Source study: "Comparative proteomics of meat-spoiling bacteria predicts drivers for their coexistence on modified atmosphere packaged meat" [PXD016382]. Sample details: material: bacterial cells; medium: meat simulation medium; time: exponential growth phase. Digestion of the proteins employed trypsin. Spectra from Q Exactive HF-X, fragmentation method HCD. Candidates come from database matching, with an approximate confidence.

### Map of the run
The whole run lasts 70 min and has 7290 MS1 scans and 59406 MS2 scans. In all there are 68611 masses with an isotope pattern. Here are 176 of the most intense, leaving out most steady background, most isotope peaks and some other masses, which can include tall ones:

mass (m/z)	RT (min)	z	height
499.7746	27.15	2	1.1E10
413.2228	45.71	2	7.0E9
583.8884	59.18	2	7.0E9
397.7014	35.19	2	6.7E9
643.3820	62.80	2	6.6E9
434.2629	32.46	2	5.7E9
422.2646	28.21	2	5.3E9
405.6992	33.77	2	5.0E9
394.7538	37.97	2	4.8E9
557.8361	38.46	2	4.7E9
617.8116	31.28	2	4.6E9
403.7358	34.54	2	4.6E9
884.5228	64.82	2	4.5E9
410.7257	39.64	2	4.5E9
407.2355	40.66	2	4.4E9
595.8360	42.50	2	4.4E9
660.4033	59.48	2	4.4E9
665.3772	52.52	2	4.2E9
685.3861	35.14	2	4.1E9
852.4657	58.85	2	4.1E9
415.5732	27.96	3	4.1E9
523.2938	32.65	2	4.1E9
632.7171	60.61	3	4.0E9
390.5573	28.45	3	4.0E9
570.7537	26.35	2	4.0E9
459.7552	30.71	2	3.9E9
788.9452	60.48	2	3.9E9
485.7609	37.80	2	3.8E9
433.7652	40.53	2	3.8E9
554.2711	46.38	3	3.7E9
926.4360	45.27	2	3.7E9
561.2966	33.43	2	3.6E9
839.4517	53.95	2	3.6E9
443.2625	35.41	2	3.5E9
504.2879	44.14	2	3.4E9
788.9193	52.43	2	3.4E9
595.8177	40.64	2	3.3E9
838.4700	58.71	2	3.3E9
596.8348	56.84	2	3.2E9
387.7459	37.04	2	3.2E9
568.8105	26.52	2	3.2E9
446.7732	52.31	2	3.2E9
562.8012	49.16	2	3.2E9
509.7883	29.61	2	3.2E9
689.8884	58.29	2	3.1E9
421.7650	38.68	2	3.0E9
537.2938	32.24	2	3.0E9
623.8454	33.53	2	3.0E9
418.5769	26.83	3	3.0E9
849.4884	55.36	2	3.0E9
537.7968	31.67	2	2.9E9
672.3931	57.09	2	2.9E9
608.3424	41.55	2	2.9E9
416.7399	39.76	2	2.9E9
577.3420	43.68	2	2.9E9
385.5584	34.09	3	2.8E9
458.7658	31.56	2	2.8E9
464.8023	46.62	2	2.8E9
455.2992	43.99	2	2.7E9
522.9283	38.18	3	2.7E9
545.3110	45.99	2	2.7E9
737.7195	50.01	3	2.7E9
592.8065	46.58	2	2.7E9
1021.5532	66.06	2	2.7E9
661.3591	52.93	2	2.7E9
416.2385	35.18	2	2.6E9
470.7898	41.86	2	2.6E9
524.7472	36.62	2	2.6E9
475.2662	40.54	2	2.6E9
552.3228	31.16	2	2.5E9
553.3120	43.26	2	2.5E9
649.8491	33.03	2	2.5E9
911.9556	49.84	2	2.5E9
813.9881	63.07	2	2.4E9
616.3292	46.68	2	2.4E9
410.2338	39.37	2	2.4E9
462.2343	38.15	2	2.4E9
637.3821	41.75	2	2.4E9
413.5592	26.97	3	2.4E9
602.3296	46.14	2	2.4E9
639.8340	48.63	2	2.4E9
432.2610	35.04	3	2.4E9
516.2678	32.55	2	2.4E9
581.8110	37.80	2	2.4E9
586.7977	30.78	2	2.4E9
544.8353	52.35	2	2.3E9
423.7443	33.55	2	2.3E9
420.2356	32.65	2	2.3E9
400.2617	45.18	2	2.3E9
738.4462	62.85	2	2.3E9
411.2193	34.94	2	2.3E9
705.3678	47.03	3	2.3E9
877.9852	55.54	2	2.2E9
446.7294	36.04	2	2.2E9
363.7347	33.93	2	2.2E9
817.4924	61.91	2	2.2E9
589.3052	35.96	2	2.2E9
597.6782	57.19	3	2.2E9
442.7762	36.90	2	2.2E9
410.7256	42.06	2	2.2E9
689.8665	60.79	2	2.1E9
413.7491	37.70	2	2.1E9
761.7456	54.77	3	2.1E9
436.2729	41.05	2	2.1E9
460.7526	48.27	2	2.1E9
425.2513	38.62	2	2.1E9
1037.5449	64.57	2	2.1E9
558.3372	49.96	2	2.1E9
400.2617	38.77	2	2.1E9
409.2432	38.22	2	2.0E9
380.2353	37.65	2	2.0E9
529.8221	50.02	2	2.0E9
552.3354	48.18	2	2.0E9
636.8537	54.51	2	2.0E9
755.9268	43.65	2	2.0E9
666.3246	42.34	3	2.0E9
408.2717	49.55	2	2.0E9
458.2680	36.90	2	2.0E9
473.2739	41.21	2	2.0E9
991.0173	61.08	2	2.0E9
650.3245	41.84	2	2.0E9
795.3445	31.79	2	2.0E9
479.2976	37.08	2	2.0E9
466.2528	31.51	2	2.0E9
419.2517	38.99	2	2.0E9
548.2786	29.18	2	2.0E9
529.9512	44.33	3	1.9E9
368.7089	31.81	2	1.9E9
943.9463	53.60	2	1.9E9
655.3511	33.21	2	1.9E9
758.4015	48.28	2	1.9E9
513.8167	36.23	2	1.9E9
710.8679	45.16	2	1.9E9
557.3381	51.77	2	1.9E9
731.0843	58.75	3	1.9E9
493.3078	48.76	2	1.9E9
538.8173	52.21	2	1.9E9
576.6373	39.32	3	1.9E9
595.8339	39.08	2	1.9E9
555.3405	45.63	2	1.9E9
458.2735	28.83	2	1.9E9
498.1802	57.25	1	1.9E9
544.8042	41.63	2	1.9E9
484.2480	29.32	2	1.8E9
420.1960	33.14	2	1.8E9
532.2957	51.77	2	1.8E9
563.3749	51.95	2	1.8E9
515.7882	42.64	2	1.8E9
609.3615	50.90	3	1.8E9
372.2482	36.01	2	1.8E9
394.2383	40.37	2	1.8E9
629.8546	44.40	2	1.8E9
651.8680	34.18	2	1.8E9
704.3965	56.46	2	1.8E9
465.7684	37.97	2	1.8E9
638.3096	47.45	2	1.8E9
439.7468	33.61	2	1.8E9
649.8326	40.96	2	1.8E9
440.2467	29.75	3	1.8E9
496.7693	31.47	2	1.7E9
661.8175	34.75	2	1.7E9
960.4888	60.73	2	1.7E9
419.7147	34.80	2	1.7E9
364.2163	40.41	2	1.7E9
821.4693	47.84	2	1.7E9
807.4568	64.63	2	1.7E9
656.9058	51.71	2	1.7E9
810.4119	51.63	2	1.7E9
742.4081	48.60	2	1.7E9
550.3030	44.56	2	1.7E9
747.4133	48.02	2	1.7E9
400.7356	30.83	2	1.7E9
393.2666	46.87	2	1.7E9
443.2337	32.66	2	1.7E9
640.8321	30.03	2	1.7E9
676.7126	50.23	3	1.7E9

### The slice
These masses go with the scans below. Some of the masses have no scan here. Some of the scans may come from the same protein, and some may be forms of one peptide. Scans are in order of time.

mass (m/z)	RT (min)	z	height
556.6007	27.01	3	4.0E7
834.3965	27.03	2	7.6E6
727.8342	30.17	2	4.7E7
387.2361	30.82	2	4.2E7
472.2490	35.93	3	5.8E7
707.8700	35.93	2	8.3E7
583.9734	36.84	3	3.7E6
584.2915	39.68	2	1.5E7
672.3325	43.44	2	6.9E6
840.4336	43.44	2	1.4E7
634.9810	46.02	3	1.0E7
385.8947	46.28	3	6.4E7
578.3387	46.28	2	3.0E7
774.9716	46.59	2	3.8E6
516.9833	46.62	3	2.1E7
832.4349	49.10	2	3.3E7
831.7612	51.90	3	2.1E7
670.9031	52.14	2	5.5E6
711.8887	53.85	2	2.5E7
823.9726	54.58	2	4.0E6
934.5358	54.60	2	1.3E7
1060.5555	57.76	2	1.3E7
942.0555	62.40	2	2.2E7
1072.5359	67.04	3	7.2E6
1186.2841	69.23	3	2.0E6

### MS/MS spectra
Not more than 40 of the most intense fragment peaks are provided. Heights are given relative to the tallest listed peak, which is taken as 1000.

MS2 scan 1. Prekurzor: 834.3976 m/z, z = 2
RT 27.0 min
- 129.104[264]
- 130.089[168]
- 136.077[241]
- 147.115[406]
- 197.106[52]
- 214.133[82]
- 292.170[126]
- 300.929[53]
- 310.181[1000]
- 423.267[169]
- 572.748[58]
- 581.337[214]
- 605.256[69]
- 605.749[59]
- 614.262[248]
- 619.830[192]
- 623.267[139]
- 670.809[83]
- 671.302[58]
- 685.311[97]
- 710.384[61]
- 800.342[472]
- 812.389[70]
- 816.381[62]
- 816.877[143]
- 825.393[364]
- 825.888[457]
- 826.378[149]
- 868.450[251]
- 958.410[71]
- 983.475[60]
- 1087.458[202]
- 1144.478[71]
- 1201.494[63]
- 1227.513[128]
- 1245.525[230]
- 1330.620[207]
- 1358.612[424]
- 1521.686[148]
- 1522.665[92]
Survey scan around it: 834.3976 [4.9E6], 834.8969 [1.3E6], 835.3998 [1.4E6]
Proposed peptides:
- GRGNNGEDGTEGTIYK (almost certain, 99%)
Source protein: Lipid II isoglutaminyl synthase (glutamine-hydrolyzing) subunit GatD (gatD, A0A2X0RZ09)
Marked peaks: y1-18 129.104; y1-17 130.089; Imm-Y 136.077; y1 147.115; b2-17 197.106; b2 214.133; y2-18 292.170; y2 310.181; y3 423.267; b12^2 572.748; y5 581.337; b13-18^2 614.262; b13^2 623.267; b14-18^2 670.809; b14-17^2 671.302; b7 685.311; y6 710.384; b8 800.342; precursor-18^2 825.393; precursor-17^2 825.888; y8 868.450; b10 958.410; y9 983.475; b11 1087.458; b12 1144.478; b13-18 1227.513; b13 1245.525; a14 1330.620; b14 1358.612; b15 1521.686

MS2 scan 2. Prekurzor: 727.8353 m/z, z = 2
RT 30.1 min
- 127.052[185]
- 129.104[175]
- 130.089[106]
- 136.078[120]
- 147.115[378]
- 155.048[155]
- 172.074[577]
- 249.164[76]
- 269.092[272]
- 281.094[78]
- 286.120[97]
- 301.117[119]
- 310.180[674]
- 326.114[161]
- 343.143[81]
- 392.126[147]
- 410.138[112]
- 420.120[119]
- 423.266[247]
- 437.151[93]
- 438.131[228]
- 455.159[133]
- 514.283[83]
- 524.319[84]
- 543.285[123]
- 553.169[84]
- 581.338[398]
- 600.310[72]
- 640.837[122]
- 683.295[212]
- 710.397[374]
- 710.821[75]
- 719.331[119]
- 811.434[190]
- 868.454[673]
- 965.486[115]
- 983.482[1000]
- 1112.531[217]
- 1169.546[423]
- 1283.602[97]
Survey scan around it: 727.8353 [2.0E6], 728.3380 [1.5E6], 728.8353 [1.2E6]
Compared with scan 1, the neutral mass is about 213.12 Da lighter. Recurring here: that scan's y1, y2, y3, y5, y8 and y9.
Proposed peptides:
- GNNGEDGTEGTIYK (almost certain, 99%)
Source protein: Lipid II isoglutaminyl synthase (glutamine-hydrolyzing) subunit GatD (gatD, A0A2X0RZ09)
Marked peaks: y1-18 129.104; y1-17 130.089; Imm-Y 136.078; y1 147.115; b2-17 155.048; b2 172.074; b3-17 269.092; b3 286.120; internal NGE 301.117; y2 310.180; b4-17 326.114; b4 343.143; y3 423.266; b5-17 455.159; y4 524.319; y5 581.338; y7 811.434; y8 868.454; y9 983.482; y10 1112.531; y11 1169.546; y12 1283.602

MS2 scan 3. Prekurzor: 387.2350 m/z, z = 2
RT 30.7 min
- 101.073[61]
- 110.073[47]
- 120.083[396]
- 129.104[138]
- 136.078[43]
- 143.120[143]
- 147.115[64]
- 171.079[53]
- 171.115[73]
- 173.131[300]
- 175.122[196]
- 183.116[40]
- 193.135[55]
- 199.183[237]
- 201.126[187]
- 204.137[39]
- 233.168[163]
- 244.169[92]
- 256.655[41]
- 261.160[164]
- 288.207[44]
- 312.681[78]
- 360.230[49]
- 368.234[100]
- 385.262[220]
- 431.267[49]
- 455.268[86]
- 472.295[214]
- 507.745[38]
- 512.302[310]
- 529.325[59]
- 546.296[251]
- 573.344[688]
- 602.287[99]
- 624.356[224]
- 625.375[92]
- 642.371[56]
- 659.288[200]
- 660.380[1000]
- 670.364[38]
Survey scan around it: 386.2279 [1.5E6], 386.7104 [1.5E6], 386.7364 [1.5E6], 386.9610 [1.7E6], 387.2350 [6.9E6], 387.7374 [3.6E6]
Proposed peptides:
- IIDAVGGK selected as M+1 (highly likely, 90%)
Source protein: PTS trehalose transporter subunit IIBC (CNY62_07265, A0A1D2LGH0)
Marked peaks: y1-18 129.104; y1 147.115; a2 199.183; y2 204.137; y3 261.160; y4 360.230; y5 431.267; y6 546.296

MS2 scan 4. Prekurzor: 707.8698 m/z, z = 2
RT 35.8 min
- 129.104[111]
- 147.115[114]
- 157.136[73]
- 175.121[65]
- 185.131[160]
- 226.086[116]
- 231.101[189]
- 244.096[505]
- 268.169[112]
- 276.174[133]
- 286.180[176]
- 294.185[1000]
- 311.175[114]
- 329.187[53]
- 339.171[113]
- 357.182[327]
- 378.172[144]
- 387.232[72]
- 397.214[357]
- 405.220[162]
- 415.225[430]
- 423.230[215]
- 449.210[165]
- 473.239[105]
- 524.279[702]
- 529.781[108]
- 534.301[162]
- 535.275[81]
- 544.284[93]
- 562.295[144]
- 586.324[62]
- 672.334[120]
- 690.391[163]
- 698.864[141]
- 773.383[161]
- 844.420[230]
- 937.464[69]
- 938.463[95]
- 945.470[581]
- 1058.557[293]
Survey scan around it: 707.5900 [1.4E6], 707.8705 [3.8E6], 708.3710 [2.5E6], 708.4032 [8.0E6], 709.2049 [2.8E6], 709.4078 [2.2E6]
Proposed peptides:
- ENIITATHC(cam)VTR (almost certain, 99%)
Source protein: PTS trehalose transporter subunit IIBC (CNY62_07265, A0A1D2LGH0)
Marked peaks: y1 175.121; b2-18 226.086; b2 244.096; internal ITA-18 268.169; y2 276.174; internal ITA 286.180; a3 329.187; b3-18 339.171; b3 357.182; internal ITAT 387.232; y8^2 473.239; y9^2 529.781; y4 535.275; y10^2 586.324; y5 672.334; precursor-18^2 698.864; y6 773.383; y7 844.420; y8 945.470; y9 1058.557

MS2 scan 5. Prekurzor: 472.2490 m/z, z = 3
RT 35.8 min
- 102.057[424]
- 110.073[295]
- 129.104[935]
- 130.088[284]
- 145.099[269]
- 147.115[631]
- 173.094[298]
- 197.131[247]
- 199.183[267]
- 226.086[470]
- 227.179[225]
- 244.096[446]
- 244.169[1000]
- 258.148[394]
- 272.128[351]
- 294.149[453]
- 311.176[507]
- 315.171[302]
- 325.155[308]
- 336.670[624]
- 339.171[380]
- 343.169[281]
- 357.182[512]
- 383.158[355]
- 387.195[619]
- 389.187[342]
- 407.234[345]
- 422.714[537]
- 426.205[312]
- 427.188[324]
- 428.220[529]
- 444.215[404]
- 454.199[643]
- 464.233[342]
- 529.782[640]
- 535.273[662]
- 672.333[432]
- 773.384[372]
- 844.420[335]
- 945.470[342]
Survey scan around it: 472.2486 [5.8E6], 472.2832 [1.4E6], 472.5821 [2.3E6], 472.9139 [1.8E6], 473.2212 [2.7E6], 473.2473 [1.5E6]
Same neutral mass as scan 4, at another charge and at about the same time. Recurring here: scan 4's b2, b3, y4, y5, y6, y7, y8 and y9^2.
Proposed peptides:
- ENIITATHC(cam)VTR (almost certain, 99%)
Source protein: PTS trehalose transporter subunit IIBC (CNY62_07265, A0A1D2LGH0)
Marked peaks: a1 102.057; Imm-H 110.073; internal TA-28 145.099; internal TA 173.094; internal II-28 199.183; b2-18 226.086; internal II 227.179; b2 244.096; y5^2 336.670; b3-18 339.171; b3 357.182; y6^2 387.195; y7^2 422.714; y8-18^2 464.233; y9^2 529.782; y4 535.273; y5 672.333; y6 773.384; y7 844.420; y8 945.470

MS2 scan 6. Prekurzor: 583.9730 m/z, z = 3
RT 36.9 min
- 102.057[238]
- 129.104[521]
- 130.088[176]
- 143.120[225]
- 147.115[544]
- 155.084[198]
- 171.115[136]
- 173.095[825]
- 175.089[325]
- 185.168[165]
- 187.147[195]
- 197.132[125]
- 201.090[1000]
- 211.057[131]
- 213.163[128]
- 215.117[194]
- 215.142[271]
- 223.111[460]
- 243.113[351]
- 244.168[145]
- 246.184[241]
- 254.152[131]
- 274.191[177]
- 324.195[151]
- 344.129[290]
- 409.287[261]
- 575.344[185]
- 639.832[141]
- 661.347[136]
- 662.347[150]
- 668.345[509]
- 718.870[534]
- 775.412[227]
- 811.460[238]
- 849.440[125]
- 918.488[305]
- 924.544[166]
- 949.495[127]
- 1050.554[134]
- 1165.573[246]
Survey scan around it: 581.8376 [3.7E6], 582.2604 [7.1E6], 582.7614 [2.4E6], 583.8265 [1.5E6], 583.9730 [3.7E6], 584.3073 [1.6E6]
Proposed peptides:
- AELTGIDTDTTKEEVK (almost certain, 99%)
Source protein: PTS trehalose transporter subunit IIBC (CNY62_07265, A0A1D2LGH0)
Marked peaks: Imm-E 102.057; y1-18 129.104; y1-17 130.088; internal GI-28 143.120; y1 147.115; internal GI 171.115; a2 173.095; internal LT-28 187.147; internal LT-18 197.132; b2 201.090; internal LT 215.142; y2 246.184; y11^2 639.832; y12^2 668.345; y13^2 718.870; y14^2 775.412; y8 949.495; y9 1050.554; y10 1165.573

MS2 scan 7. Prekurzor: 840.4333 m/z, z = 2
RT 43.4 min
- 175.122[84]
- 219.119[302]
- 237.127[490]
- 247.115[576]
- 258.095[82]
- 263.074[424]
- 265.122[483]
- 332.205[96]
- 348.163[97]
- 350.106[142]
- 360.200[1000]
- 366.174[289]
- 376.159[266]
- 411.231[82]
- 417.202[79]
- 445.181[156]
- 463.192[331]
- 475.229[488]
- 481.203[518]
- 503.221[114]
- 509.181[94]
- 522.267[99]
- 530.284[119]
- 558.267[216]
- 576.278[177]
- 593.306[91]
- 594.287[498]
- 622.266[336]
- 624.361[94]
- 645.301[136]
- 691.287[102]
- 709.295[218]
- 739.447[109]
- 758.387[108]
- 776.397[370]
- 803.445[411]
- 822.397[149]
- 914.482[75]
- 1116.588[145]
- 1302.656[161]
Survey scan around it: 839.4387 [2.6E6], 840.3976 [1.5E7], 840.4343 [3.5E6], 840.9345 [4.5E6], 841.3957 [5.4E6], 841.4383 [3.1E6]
Proposed peptides:
- TYLGEGQQPLAM(ox)VEK (almost certain, 98%)
Source protein: Lipid II isoglutaminyl synthase (glutamine-hydrolyzing) subunit GatD (gatD, A0A2X0RZ09)
Marked peaks: a2 237.127; b2-18 247.115; b2 265.122; b3-18 360.200; internal M(ox)VE 376.159; y4 522.267; y9^2 530.284; y5-17 576.278; y5 593.306; y7-64 739.447; y7 803.445; y8-17 914.482; y10 1116.588; y12 1302.656

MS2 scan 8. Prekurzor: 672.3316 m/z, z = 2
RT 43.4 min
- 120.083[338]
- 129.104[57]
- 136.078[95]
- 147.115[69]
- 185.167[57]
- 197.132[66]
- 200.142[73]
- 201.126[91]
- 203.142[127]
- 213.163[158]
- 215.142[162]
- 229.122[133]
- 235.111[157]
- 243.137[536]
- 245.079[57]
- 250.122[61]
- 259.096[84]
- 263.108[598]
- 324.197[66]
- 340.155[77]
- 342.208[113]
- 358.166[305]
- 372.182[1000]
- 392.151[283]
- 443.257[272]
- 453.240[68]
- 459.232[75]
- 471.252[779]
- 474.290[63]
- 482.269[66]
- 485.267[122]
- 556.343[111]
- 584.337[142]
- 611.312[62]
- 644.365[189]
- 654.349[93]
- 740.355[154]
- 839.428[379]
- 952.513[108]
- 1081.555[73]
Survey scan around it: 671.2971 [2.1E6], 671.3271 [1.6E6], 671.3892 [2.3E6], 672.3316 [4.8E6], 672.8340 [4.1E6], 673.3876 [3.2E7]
Proposed peptides:
- FDEIVEETYAK (almost certain, 99%)
Source protein: Uncharacterized conserved protein (BTBSAS_20016, A0A2X0QHS7)
Marked peaks: Imm-F 120.083; y1-18 129.104; Imm-Y 136.078; y1 147.115; y2-18 200.142; y2-17 201.126; a2 235.111; b2 263.108; internal EIV-18 324.197; internal DEI-18 340.155; internal EIV 342.208; internal DEI 358.166; b3 392.151; internal EIVE 471.252; y4 482.269; y5 611.312; y6 740.355; y7 839.428; y8 952.513; y9 1081.555

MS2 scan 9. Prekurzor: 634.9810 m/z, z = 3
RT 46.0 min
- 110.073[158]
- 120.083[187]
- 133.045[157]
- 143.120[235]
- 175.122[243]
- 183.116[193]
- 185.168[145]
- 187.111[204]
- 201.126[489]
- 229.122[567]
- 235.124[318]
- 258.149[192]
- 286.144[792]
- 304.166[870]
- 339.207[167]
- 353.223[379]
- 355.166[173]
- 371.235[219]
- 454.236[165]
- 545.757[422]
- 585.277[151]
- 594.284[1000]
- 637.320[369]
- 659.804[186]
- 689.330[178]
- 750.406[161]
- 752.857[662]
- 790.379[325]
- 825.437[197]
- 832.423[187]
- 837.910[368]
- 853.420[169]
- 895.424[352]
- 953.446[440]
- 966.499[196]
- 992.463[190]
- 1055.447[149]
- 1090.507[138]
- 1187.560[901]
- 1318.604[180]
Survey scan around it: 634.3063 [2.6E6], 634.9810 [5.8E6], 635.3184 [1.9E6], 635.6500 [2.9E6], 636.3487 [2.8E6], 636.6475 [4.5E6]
Proposed peptides:
- IDGISVMPHYTVNGDER (almost certain, 99%)
Source protein: Lipid II isoglutaminyl synthase (glutamine-hydrolyzing) subunit GatD (gatD, A0A2X0RZ09)
Marked peaks: Imm-H 110.073; y1 175.122; internal SV 187.111; a2 201.126; b2 229.122; internal PH 235.124; a3 258.149; b3 286.144; y2 304.166; y9^2 545.757; y10-18^2 585.277; y10^2 594.284; y11^2 659.804; y6 689.330; y13^2 752.857; y7 790.379; y15^2 837.910; y16^2 895.424; y8 953.446; y9 1090.507; y10 1187.560; y11 1318.604

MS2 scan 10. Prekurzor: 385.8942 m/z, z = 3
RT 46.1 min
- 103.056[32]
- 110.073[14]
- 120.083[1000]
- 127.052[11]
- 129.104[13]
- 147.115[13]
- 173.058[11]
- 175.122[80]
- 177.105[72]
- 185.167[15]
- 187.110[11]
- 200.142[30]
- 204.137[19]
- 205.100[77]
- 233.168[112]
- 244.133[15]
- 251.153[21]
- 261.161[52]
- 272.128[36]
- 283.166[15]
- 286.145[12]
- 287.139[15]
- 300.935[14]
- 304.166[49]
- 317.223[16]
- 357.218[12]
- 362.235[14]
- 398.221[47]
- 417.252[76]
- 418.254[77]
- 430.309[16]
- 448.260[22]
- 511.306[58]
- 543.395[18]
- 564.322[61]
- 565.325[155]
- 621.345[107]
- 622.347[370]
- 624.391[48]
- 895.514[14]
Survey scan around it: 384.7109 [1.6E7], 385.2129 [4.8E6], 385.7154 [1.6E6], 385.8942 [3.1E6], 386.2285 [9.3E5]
Proposed peptides:
- FIGDVILHNK (almost certain, 99%)
Source protein: Lipid II isoglutaminyl synthase (glutamine-hydrolyzing) subunit GatD (gatD, A0A2X0RZ09)
Marked peaks: Imm-H 110.073; Imm-F 120.083; y1-18 129.104; y1 147.115; internal GD 173.058; a2 233.168; y2-17 244.133; internal LH 251.153; b2 261.161; internal GDV 272.128; internal IGD 286.145; y6^2 362.235; y3 398.221; b8^2 448.260; y4 511.306; y5 624.391; b8 895.514

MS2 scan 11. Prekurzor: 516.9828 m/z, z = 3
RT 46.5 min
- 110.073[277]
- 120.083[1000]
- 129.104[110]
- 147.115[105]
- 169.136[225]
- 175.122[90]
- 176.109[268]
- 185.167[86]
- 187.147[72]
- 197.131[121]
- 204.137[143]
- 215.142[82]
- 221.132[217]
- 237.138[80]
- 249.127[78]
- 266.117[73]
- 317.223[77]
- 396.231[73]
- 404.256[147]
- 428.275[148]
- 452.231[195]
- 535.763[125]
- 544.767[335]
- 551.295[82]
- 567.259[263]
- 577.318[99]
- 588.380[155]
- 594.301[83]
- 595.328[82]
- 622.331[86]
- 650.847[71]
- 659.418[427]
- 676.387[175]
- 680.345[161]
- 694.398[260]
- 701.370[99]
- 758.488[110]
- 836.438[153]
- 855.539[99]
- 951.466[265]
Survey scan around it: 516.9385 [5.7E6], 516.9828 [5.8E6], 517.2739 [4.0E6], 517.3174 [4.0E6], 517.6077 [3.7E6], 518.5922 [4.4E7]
Proposed peptides:
- IAAHTTVPVAALSLGK (almost certain, 99%)
Source protein: Alpha-keto-acid decarboxylase (CNY62_05050, A0A1D2L4T6)
Marked peaks: Imm-H 110.073; y1-18 129.104; y1 147.115; y2 204.137; y3 317.223; b8^2 396.231; y4 404.256; y9^2 428.275; b6-18 577.318; y6 588.380; b6 595.328; y7 659.418; b7-18 676.387; b7 694.398; y8 758.488; y9 855.539

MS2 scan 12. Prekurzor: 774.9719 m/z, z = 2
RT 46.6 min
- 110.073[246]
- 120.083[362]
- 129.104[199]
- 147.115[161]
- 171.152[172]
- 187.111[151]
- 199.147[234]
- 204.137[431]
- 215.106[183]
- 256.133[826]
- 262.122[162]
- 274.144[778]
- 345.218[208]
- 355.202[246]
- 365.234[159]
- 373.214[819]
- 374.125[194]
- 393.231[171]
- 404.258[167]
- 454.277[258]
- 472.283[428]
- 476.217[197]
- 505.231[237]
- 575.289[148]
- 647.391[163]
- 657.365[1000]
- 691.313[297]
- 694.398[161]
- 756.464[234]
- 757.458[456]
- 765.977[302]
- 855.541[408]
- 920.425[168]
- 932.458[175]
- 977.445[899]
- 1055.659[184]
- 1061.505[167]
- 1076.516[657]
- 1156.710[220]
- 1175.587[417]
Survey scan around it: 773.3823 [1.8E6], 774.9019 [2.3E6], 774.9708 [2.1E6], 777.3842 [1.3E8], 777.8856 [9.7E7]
Same neutral mass as scan 11, in a different charge state and at about the same time. Shared peaks include that scan's b7, y1, y2, y4 and y9.
Proposed peptides:
- IAAHTTVPVAALSLGK (highly likely, 90%)
Source protein: Alpha-keto-acid decarboxylase (CNY62_05050, A0A1D2L4T6)
Marked peaks: Imm-H 110.073; y1-18 129.104; y1 147.115; y2-17 187.111; y2 204.137; a4 365.234; b4 393.231; y4 404.258; b10-18^2 472.283; y13^2 647.391; b7 694.398; y9 855.541; y11 1055.659; y12 1156.710

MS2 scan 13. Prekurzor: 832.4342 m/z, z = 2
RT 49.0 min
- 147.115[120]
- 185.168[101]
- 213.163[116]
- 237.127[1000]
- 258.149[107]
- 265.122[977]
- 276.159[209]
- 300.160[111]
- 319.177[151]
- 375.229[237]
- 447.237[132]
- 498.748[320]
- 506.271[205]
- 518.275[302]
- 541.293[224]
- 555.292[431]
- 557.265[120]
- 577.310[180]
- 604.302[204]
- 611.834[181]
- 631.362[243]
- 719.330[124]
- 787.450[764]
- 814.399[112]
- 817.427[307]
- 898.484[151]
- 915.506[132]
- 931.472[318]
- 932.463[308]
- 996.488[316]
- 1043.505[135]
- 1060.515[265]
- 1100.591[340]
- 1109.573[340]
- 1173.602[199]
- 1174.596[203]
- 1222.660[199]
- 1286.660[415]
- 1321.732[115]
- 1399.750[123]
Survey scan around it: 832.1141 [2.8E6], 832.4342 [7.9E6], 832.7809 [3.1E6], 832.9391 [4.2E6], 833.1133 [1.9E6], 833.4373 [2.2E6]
Compared with scan 7, this peptide measures about 16.00 Da lighter. The peaks in common include that scan's b2. Moved by the same mass: that scan's y4 to 506.271, y5 to 577.310, y7 to 787.450, y10 to 1100.591, y12 to 1286.660.
Proposed peptides:
- TYLGEGQQPLAMVEK (almost certain, 99%)
Source protein: Lipid II isoglutaminyl synthase (glutamine-hydrolyzing) subunit GatD (gatD, A0A2X0RZ09)
Marked peaks: y1 147.115; a2 237.127; y2-18 258.149; b2 265.122; y2 276.159; internal LGE 300.160; y3 375.229; y4 506.271; y5 577.310; y7 787.450; y8-17 898.484; y8 915.506; y10 1100.591; y12 1286.660; y13 1399.750
Another precursor seems to contribute: LSSVQHSEQILVLENGELAQSGR/3 at m/z 832.12, with y3 319.177; y4 447.237; y5 518.275; y6 631.362; y8 817.427; y9 931.472; b9 996.488; y10 1060.515; b10 1109.573; y11 1173.602; b11 1222.660; b12 1321.732

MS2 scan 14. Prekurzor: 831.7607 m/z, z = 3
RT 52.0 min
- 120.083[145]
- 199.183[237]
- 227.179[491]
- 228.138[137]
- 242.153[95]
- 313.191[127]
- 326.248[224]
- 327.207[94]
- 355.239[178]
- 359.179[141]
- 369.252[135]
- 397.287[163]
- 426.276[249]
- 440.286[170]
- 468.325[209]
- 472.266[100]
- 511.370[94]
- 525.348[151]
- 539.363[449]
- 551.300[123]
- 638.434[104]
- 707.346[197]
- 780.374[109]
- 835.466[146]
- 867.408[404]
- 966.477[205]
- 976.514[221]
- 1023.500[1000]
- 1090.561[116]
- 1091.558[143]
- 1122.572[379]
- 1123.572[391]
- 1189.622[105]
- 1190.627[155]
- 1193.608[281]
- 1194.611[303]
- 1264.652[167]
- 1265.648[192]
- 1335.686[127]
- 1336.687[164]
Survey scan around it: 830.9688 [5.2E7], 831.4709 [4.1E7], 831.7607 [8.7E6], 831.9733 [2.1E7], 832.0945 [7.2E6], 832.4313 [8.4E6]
Proposed peptides:
- IIAIHPETTTVFGQDYPSNDFK (about even, 60%)
Source protein: Alpha-keto-acid decarboxylase (CNY62_05050, A0A1D2L4T6), if the peptide is right
Marked peaks: Imm-F 120.083; a2 199.183; b2 227.179; y6 707.346

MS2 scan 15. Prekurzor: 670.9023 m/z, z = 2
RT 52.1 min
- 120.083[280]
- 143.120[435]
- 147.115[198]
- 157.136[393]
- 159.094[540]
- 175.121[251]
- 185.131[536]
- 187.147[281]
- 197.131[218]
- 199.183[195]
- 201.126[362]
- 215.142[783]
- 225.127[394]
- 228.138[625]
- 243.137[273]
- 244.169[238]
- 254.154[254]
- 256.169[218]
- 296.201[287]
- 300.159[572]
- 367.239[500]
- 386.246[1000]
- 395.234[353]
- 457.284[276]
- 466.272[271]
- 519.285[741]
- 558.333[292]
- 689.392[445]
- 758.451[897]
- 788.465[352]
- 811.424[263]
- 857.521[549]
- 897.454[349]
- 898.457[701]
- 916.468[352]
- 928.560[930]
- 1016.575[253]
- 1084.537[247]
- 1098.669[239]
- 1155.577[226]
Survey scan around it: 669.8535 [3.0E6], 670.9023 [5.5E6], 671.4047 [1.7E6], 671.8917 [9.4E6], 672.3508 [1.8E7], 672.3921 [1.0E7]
Proposed peptides:
- ELGIAVSLTAPAAK (almost certain, 99%)
Source protein: Lrp/AsnC family transcriptional regulator (CNY62_11590, A0A1D2L906)
Marked peaks: y1 147.115; internal IA-28 157.136; internal IA 185.131; y2-17 201.126; a2 215.142; b2-18 225.127; b2 243.137; b3 300.159; y4 386.246; b4-18 395.234; y5 457.284; b5-18 466.272; y6 558.333; y8 758.451; y9 857.521; y10 928.560; y12 1098.669
Another precursor seems to contribute: LNVDLVGIPTSSK/2 at m/z 671.89, with b2 228.138; y5 519.285; y7 689.392; y8 788.465; y10 1016.575

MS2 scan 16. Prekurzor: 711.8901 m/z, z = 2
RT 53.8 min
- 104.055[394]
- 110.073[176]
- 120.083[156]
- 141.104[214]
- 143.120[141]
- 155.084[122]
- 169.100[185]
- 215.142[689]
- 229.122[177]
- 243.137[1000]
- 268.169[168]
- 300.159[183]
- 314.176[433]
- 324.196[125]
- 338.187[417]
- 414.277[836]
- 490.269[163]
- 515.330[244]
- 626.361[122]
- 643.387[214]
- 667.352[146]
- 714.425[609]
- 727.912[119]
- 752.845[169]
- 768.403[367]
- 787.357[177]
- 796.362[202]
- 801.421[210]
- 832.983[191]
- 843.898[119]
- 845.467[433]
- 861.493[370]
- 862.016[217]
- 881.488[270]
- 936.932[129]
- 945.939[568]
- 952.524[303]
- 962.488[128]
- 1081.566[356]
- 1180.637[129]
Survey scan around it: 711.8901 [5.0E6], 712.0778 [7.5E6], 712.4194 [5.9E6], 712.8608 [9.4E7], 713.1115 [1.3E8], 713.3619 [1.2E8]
Proposed peptides:
- ELVEALTTIDYR (almost certain, 99%)
Source protein: Alpha-keto-acid decarboxylase (CNY62_05050, A0A1D2L4T6)
Marked peaks: a2 215.142; b2 243.137; internal VEA 300.159; internal EAL 314.176; b3-18 324.196; y2 338.187; y5 667.352; y6 768.403; y7 881.488; y8 952.524; y9 1081.566; y10 1180.637

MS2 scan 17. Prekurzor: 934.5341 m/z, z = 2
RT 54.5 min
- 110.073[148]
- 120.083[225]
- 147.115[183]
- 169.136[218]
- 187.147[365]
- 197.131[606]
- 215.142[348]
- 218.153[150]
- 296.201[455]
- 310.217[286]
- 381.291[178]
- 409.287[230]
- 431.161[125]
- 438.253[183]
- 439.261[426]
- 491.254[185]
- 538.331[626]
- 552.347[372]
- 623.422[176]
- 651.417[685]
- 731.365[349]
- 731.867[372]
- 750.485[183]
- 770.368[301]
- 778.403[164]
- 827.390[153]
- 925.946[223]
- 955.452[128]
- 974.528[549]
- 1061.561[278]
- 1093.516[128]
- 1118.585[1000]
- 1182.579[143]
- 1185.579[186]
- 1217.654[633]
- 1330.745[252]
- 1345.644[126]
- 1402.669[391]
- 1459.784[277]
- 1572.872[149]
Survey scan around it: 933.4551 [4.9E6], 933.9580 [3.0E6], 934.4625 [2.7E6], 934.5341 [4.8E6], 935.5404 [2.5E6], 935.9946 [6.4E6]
Proposed peptides:
- VPVIEIVGSPVSTVQTDK (almost certain, 99%)
Source protein: Alpha-keto-acid decarboxylase (CNY62_05050, A0A1D2L4T6)
Marked peaks: y1 147.115; a2 169.136; b2 197.131; b3 296.201; internal PVI 310.217; a4 381.291; b4 409.287; internal PVIE 439.261; y4 491.254; b5 538.331; internal PVIEI 552.347; a6 623.422; b6 651.417; b7 750.485; y7 778.403; y9 974.528; y10 1061.561; y11 1118.585; y12 1217.654; y13 1330.745; y14 1459.784; y15 1572.872
Another precursor seems to contribute: LTNHGYNIEFIEMMR/2 at m/z 934.46, with b2 215.142; y7 955.452; y9 1182.579; y10 1345.644; y11 1402.669

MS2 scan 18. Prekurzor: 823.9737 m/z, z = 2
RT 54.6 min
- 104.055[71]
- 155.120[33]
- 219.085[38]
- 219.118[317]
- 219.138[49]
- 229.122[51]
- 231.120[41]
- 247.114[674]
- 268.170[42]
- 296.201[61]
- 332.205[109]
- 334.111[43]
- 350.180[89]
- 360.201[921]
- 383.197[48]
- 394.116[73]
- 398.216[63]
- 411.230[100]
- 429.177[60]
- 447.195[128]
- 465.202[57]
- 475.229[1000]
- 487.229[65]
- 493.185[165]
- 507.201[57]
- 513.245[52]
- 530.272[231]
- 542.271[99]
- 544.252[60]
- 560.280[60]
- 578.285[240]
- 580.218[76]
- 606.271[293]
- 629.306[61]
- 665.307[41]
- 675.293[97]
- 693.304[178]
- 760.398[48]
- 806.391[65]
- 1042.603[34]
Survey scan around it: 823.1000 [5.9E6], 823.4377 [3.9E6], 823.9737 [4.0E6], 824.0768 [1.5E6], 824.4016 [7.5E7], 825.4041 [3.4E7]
Proposed peptides:
- LLNTYGDNGNLLVLK (about even, 60%)
Source protein: Lipid II isoglutaminyl synthase (glutamine-hydrolyzing) subunit GatD (gatD, A0A2X0RZ09), if the peptide is right
Marked peaks: y10 1042.603

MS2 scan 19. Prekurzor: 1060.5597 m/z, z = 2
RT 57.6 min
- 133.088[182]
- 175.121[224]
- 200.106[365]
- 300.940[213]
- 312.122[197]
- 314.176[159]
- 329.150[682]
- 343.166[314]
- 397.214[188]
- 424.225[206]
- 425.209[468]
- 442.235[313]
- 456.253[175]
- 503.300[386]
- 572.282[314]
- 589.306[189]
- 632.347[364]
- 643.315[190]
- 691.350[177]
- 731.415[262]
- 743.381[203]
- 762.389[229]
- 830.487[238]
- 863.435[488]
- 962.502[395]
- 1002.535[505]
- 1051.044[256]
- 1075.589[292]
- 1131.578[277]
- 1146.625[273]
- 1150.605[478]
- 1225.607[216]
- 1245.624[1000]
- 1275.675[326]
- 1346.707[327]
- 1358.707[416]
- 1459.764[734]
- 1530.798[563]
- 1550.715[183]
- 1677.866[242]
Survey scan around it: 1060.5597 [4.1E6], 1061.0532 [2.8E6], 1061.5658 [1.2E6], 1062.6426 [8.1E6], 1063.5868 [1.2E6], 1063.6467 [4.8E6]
Proposed peptides:
- VTTETELAEALVTAQADTTR (almost certain, 99%)
Source protein: Alpha-keto-acid decarboxylase (CNY62_05050, A0A1D2L4T6)
Marked peaks: y1 175.121; internal ELA 314.176; y6 691.350; y7 762.389; y8 863.435; y9 962.502; y10 1075.589; y11 1146.625; y12 1275.675; y13 1346.707
Another precursor seems to contribute: QAELFATINEGDVVEGTVAR/2 at m/z 1060.05, with b2 200.106; b3 329.150; b4 442.235; y5 503.300; b5 589.306; y6 632.347; y7 731.415; y8 830.487; y10 1002.535; y11 1131.578; y12 1245.624; y13 1358.707; y14 1459.764; y15 1530.798; y16 1677.866

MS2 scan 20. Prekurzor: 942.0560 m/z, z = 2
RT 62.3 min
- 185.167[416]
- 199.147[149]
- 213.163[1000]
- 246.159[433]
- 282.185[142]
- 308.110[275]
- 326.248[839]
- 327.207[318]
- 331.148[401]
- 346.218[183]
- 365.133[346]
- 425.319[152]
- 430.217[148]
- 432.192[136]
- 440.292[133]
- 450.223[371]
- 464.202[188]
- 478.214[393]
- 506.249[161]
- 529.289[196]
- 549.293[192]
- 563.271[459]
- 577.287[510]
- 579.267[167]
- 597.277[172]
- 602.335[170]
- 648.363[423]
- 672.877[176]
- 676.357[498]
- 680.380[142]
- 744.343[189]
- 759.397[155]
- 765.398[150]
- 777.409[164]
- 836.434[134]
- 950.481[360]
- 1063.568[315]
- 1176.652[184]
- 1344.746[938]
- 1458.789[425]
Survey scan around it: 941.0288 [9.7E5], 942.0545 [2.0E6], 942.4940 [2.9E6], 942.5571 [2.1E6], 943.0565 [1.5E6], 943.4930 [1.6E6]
Proposed peptides:
- LVLVNPALLNAYGLADAR (almost certain, 99%)
Source protein: PTS trehalose transporter subunit IIBC (CNY62_07265, A0A1D2LGH0)
Marked peaks: a2 185.167; b2 213.163; y2 246.159; internal PAL 282.185; b3 326.248; internal LVN 327.207; b4 425.319; y6 602.335; y13^2 672.877; y7 765.398; y8 836.434; y9 950.481; y10 1063.568; y11 1176.652; y13 1344.746; y14 1458.789

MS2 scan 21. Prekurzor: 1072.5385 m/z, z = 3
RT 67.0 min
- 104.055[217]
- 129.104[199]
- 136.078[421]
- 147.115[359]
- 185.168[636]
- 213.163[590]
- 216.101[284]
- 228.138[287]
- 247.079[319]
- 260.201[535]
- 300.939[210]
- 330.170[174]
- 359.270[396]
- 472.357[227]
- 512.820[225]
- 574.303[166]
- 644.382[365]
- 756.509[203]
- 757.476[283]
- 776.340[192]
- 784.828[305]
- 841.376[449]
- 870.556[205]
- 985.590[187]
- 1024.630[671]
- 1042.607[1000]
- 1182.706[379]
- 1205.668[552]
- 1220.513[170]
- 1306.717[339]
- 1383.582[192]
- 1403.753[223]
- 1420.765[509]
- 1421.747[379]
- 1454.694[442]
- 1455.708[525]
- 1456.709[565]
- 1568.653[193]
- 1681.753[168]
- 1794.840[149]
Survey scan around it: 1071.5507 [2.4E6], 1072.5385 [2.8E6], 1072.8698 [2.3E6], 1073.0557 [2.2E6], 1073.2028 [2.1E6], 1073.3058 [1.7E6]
Proposed peptides:
- MDMSLTMC(cam)HLYANLLNTYGDNGNLLVLK selected as M+1 (almost certain, 98%)
Source protein: Lipid II isoglutaminyl synthase (glutamine-hydrolyzing) subunit GatD (gatD, A0A2X0RZ09)
Marked peaks: Imm-M 104.055; y1-18 129.104; Imm-Y 136.078; y1 147.115; internal LV-28 185.168; internal LV 213.163; internal NT 216.101; internal NL 228.138; b2 247.079; y2 260.201; y3 359.270; y4 472.357; y7 756.509; b13^2 784.828; b14^2 841.376; y8 870.556; y9 985.590; y10 1042.607; y11 1205.668; b10 1220.513; y12 1306.717; b11 1383.582; y13-17 1403.753; y13 1420.765; b13 1568.653; b14 1681.753; b15 1794.840

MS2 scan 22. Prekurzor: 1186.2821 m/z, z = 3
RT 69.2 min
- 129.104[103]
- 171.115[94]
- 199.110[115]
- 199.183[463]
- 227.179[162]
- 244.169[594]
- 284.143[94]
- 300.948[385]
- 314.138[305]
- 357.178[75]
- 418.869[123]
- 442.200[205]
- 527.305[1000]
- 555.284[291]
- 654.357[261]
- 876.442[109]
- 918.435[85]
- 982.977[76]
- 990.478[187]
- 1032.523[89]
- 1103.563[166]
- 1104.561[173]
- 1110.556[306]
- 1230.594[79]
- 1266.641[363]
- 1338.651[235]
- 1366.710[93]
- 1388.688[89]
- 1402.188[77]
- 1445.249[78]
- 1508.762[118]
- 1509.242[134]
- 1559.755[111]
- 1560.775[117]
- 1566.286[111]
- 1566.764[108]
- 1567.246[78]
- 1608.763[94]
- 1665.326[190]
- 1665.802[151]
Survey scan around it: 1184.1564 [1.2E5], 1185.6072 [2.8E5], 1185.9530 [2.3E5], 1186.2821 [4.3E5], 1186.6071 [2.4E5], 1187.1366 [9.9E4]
Proposed peptides:
- LLPTDGALVSEFFEKGEIDQ(deam)VYLNFSDPWPK selected as M+1 (highly likely, 85%)
Source protein: tRNA (guanine-N(7)-)-methyltransferase (trmB, A0A1D2L712)
Marked peaks: y1-18 129.104; internal PT-28 171.115; internal PT 199.110; a2 199.183; b2 227.179; y2 244.169; internal PW 284.143; internal PTD 314.138; internal PTDGA 442.200; y4 527.305; internal PTDGAL 555.284; y7 876.442; y8 990.478; y9 1103.563; y9 iso1 1104.561; y29^3 1110.556; y20^2 1230.594; y10 1266.641; y22^2 1338.651; y26^2 1508.762; y27^2 1566.286; y29^2 1665.326

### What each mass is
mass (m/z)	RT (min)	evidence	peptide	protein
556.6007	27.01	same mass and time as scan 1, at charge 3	GRGNNGEDGTEGTIYK	gatD
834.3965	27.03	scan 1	GRGNNGEDGTEGTIYK	gatD
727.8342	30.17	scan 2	GNNGEDGTEGTIYK	gatD
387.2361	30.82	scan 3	IIDAVGGK selected as M+1	PTS trehalose transporter subunit IIBC (A0A1D2LGH0)
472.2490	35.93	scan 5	ENIITATHC(cam)VTR	PTS trehalose transporter subunit IIBC (A0A1D2LGH0)
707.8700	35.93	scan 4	ENIITATHC(cam)VTR	PTS trehalose transporter subunit IIBC (A0A1D2LGH0)
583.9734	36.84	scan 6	AELTGIDTDTTKEEVK	PTS trehalose transporter subunit IIBC (A0A1D2LGH0)
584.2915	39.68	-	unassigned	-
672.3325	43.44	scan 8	FDEIVEETYAK	Uncharacterized conserved protein (A0A2X0QHS7)
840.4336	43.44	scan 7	TYLGEGQQPLAM(ox)VEK	gatD
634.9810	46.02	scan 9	IDGISVMPHYTVNGDER	gatD
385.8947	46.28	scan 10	FIGDVILHNK	gatD
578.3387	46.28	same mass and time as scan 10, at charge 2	FIGDVILHNK	gatD
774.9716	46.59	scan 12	IAAHTTVPVAALSLGK	Alpha-keto-acid decarboxylase (A0A1D2L4T6)
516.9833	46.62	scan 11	IAAHTTVPVAALSLGK	Alpha-keto-acid decarboxylase (A0A1D2L4T6)
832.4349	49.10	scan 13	TYLGEGQQPLAMVEK	gatD
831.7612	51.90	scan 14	IIAIHPETTTVFGQDYPSNDFK (uncertain)	Alpha-keto-acid decarboxylase (A0A1D2L4T6), if the peptide is right
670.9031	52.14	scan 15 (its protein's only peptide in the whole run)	ELGIAVSLTAPAAK	Lrp/AsnC family transcriptional regulator (A0A1D2L906) (rests on one peptide)
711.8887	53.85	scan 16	ELVEALTTIDYR	Alpha-keto-acid decarboxylase (A0A1D2L4T6)
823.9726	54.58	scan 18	LLNTYGDNGNLLVLK (uncertain)	gatD, if the peptide is right
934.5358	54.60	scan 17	VPVIEIVGSPVSTVQTDK	Alpha-keto-acid decarboxylase (A0A1D2L4T6)
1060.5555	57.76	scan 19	VTTETELAEALVTAQADTTR	Alpha-keto-acid decarboxylase (A0A1D2L4T6)
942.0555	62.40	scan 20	LVLVNPALLNAYGLADAR	PTS trehalose transporter subunit IIBC (A0A1D2LGH0)
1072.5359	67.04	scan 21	MDMSLTMC(cam)HLYANLLNTYGDNGNLLVLK selected as M+1	gatD
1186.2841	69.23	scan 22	LLPTDGALVSEFFEKGEIDQ(deam)VYLNFSDPWPK selected as M+1	trmB

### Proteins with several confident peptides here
- Scans 1, 2, 7, 9, 10, 13 and 21: 6 peptides of Lipid II isoglutaminyl synthase (glutamine-hydrolyzing) subunit GatD (gatD, A0A2X0RZ09). These scans cover residues 1-28, 113-139 and 155-185 of its 246 residues. Scan 18 may belong here too.
- Scans 3, 4, 5, 6 and 20: 4 peptides of PTS trehalose transporter subunit IIBC (CNY62_07265, A0A1D2LGH0). These scans cover residues 11-30, 79-94 and 195-212 of its 471 residues.
- Scans 11, 12, 16, 17 and 19: 4 peptides of Alpha-keto-acid decarboxylase (CNY62_05050, A0A1D2L4T6). These scans cover residues 91-108, 226-241, 320-331 and 499-518 of its 548 residues. Scan 14 may belong here too.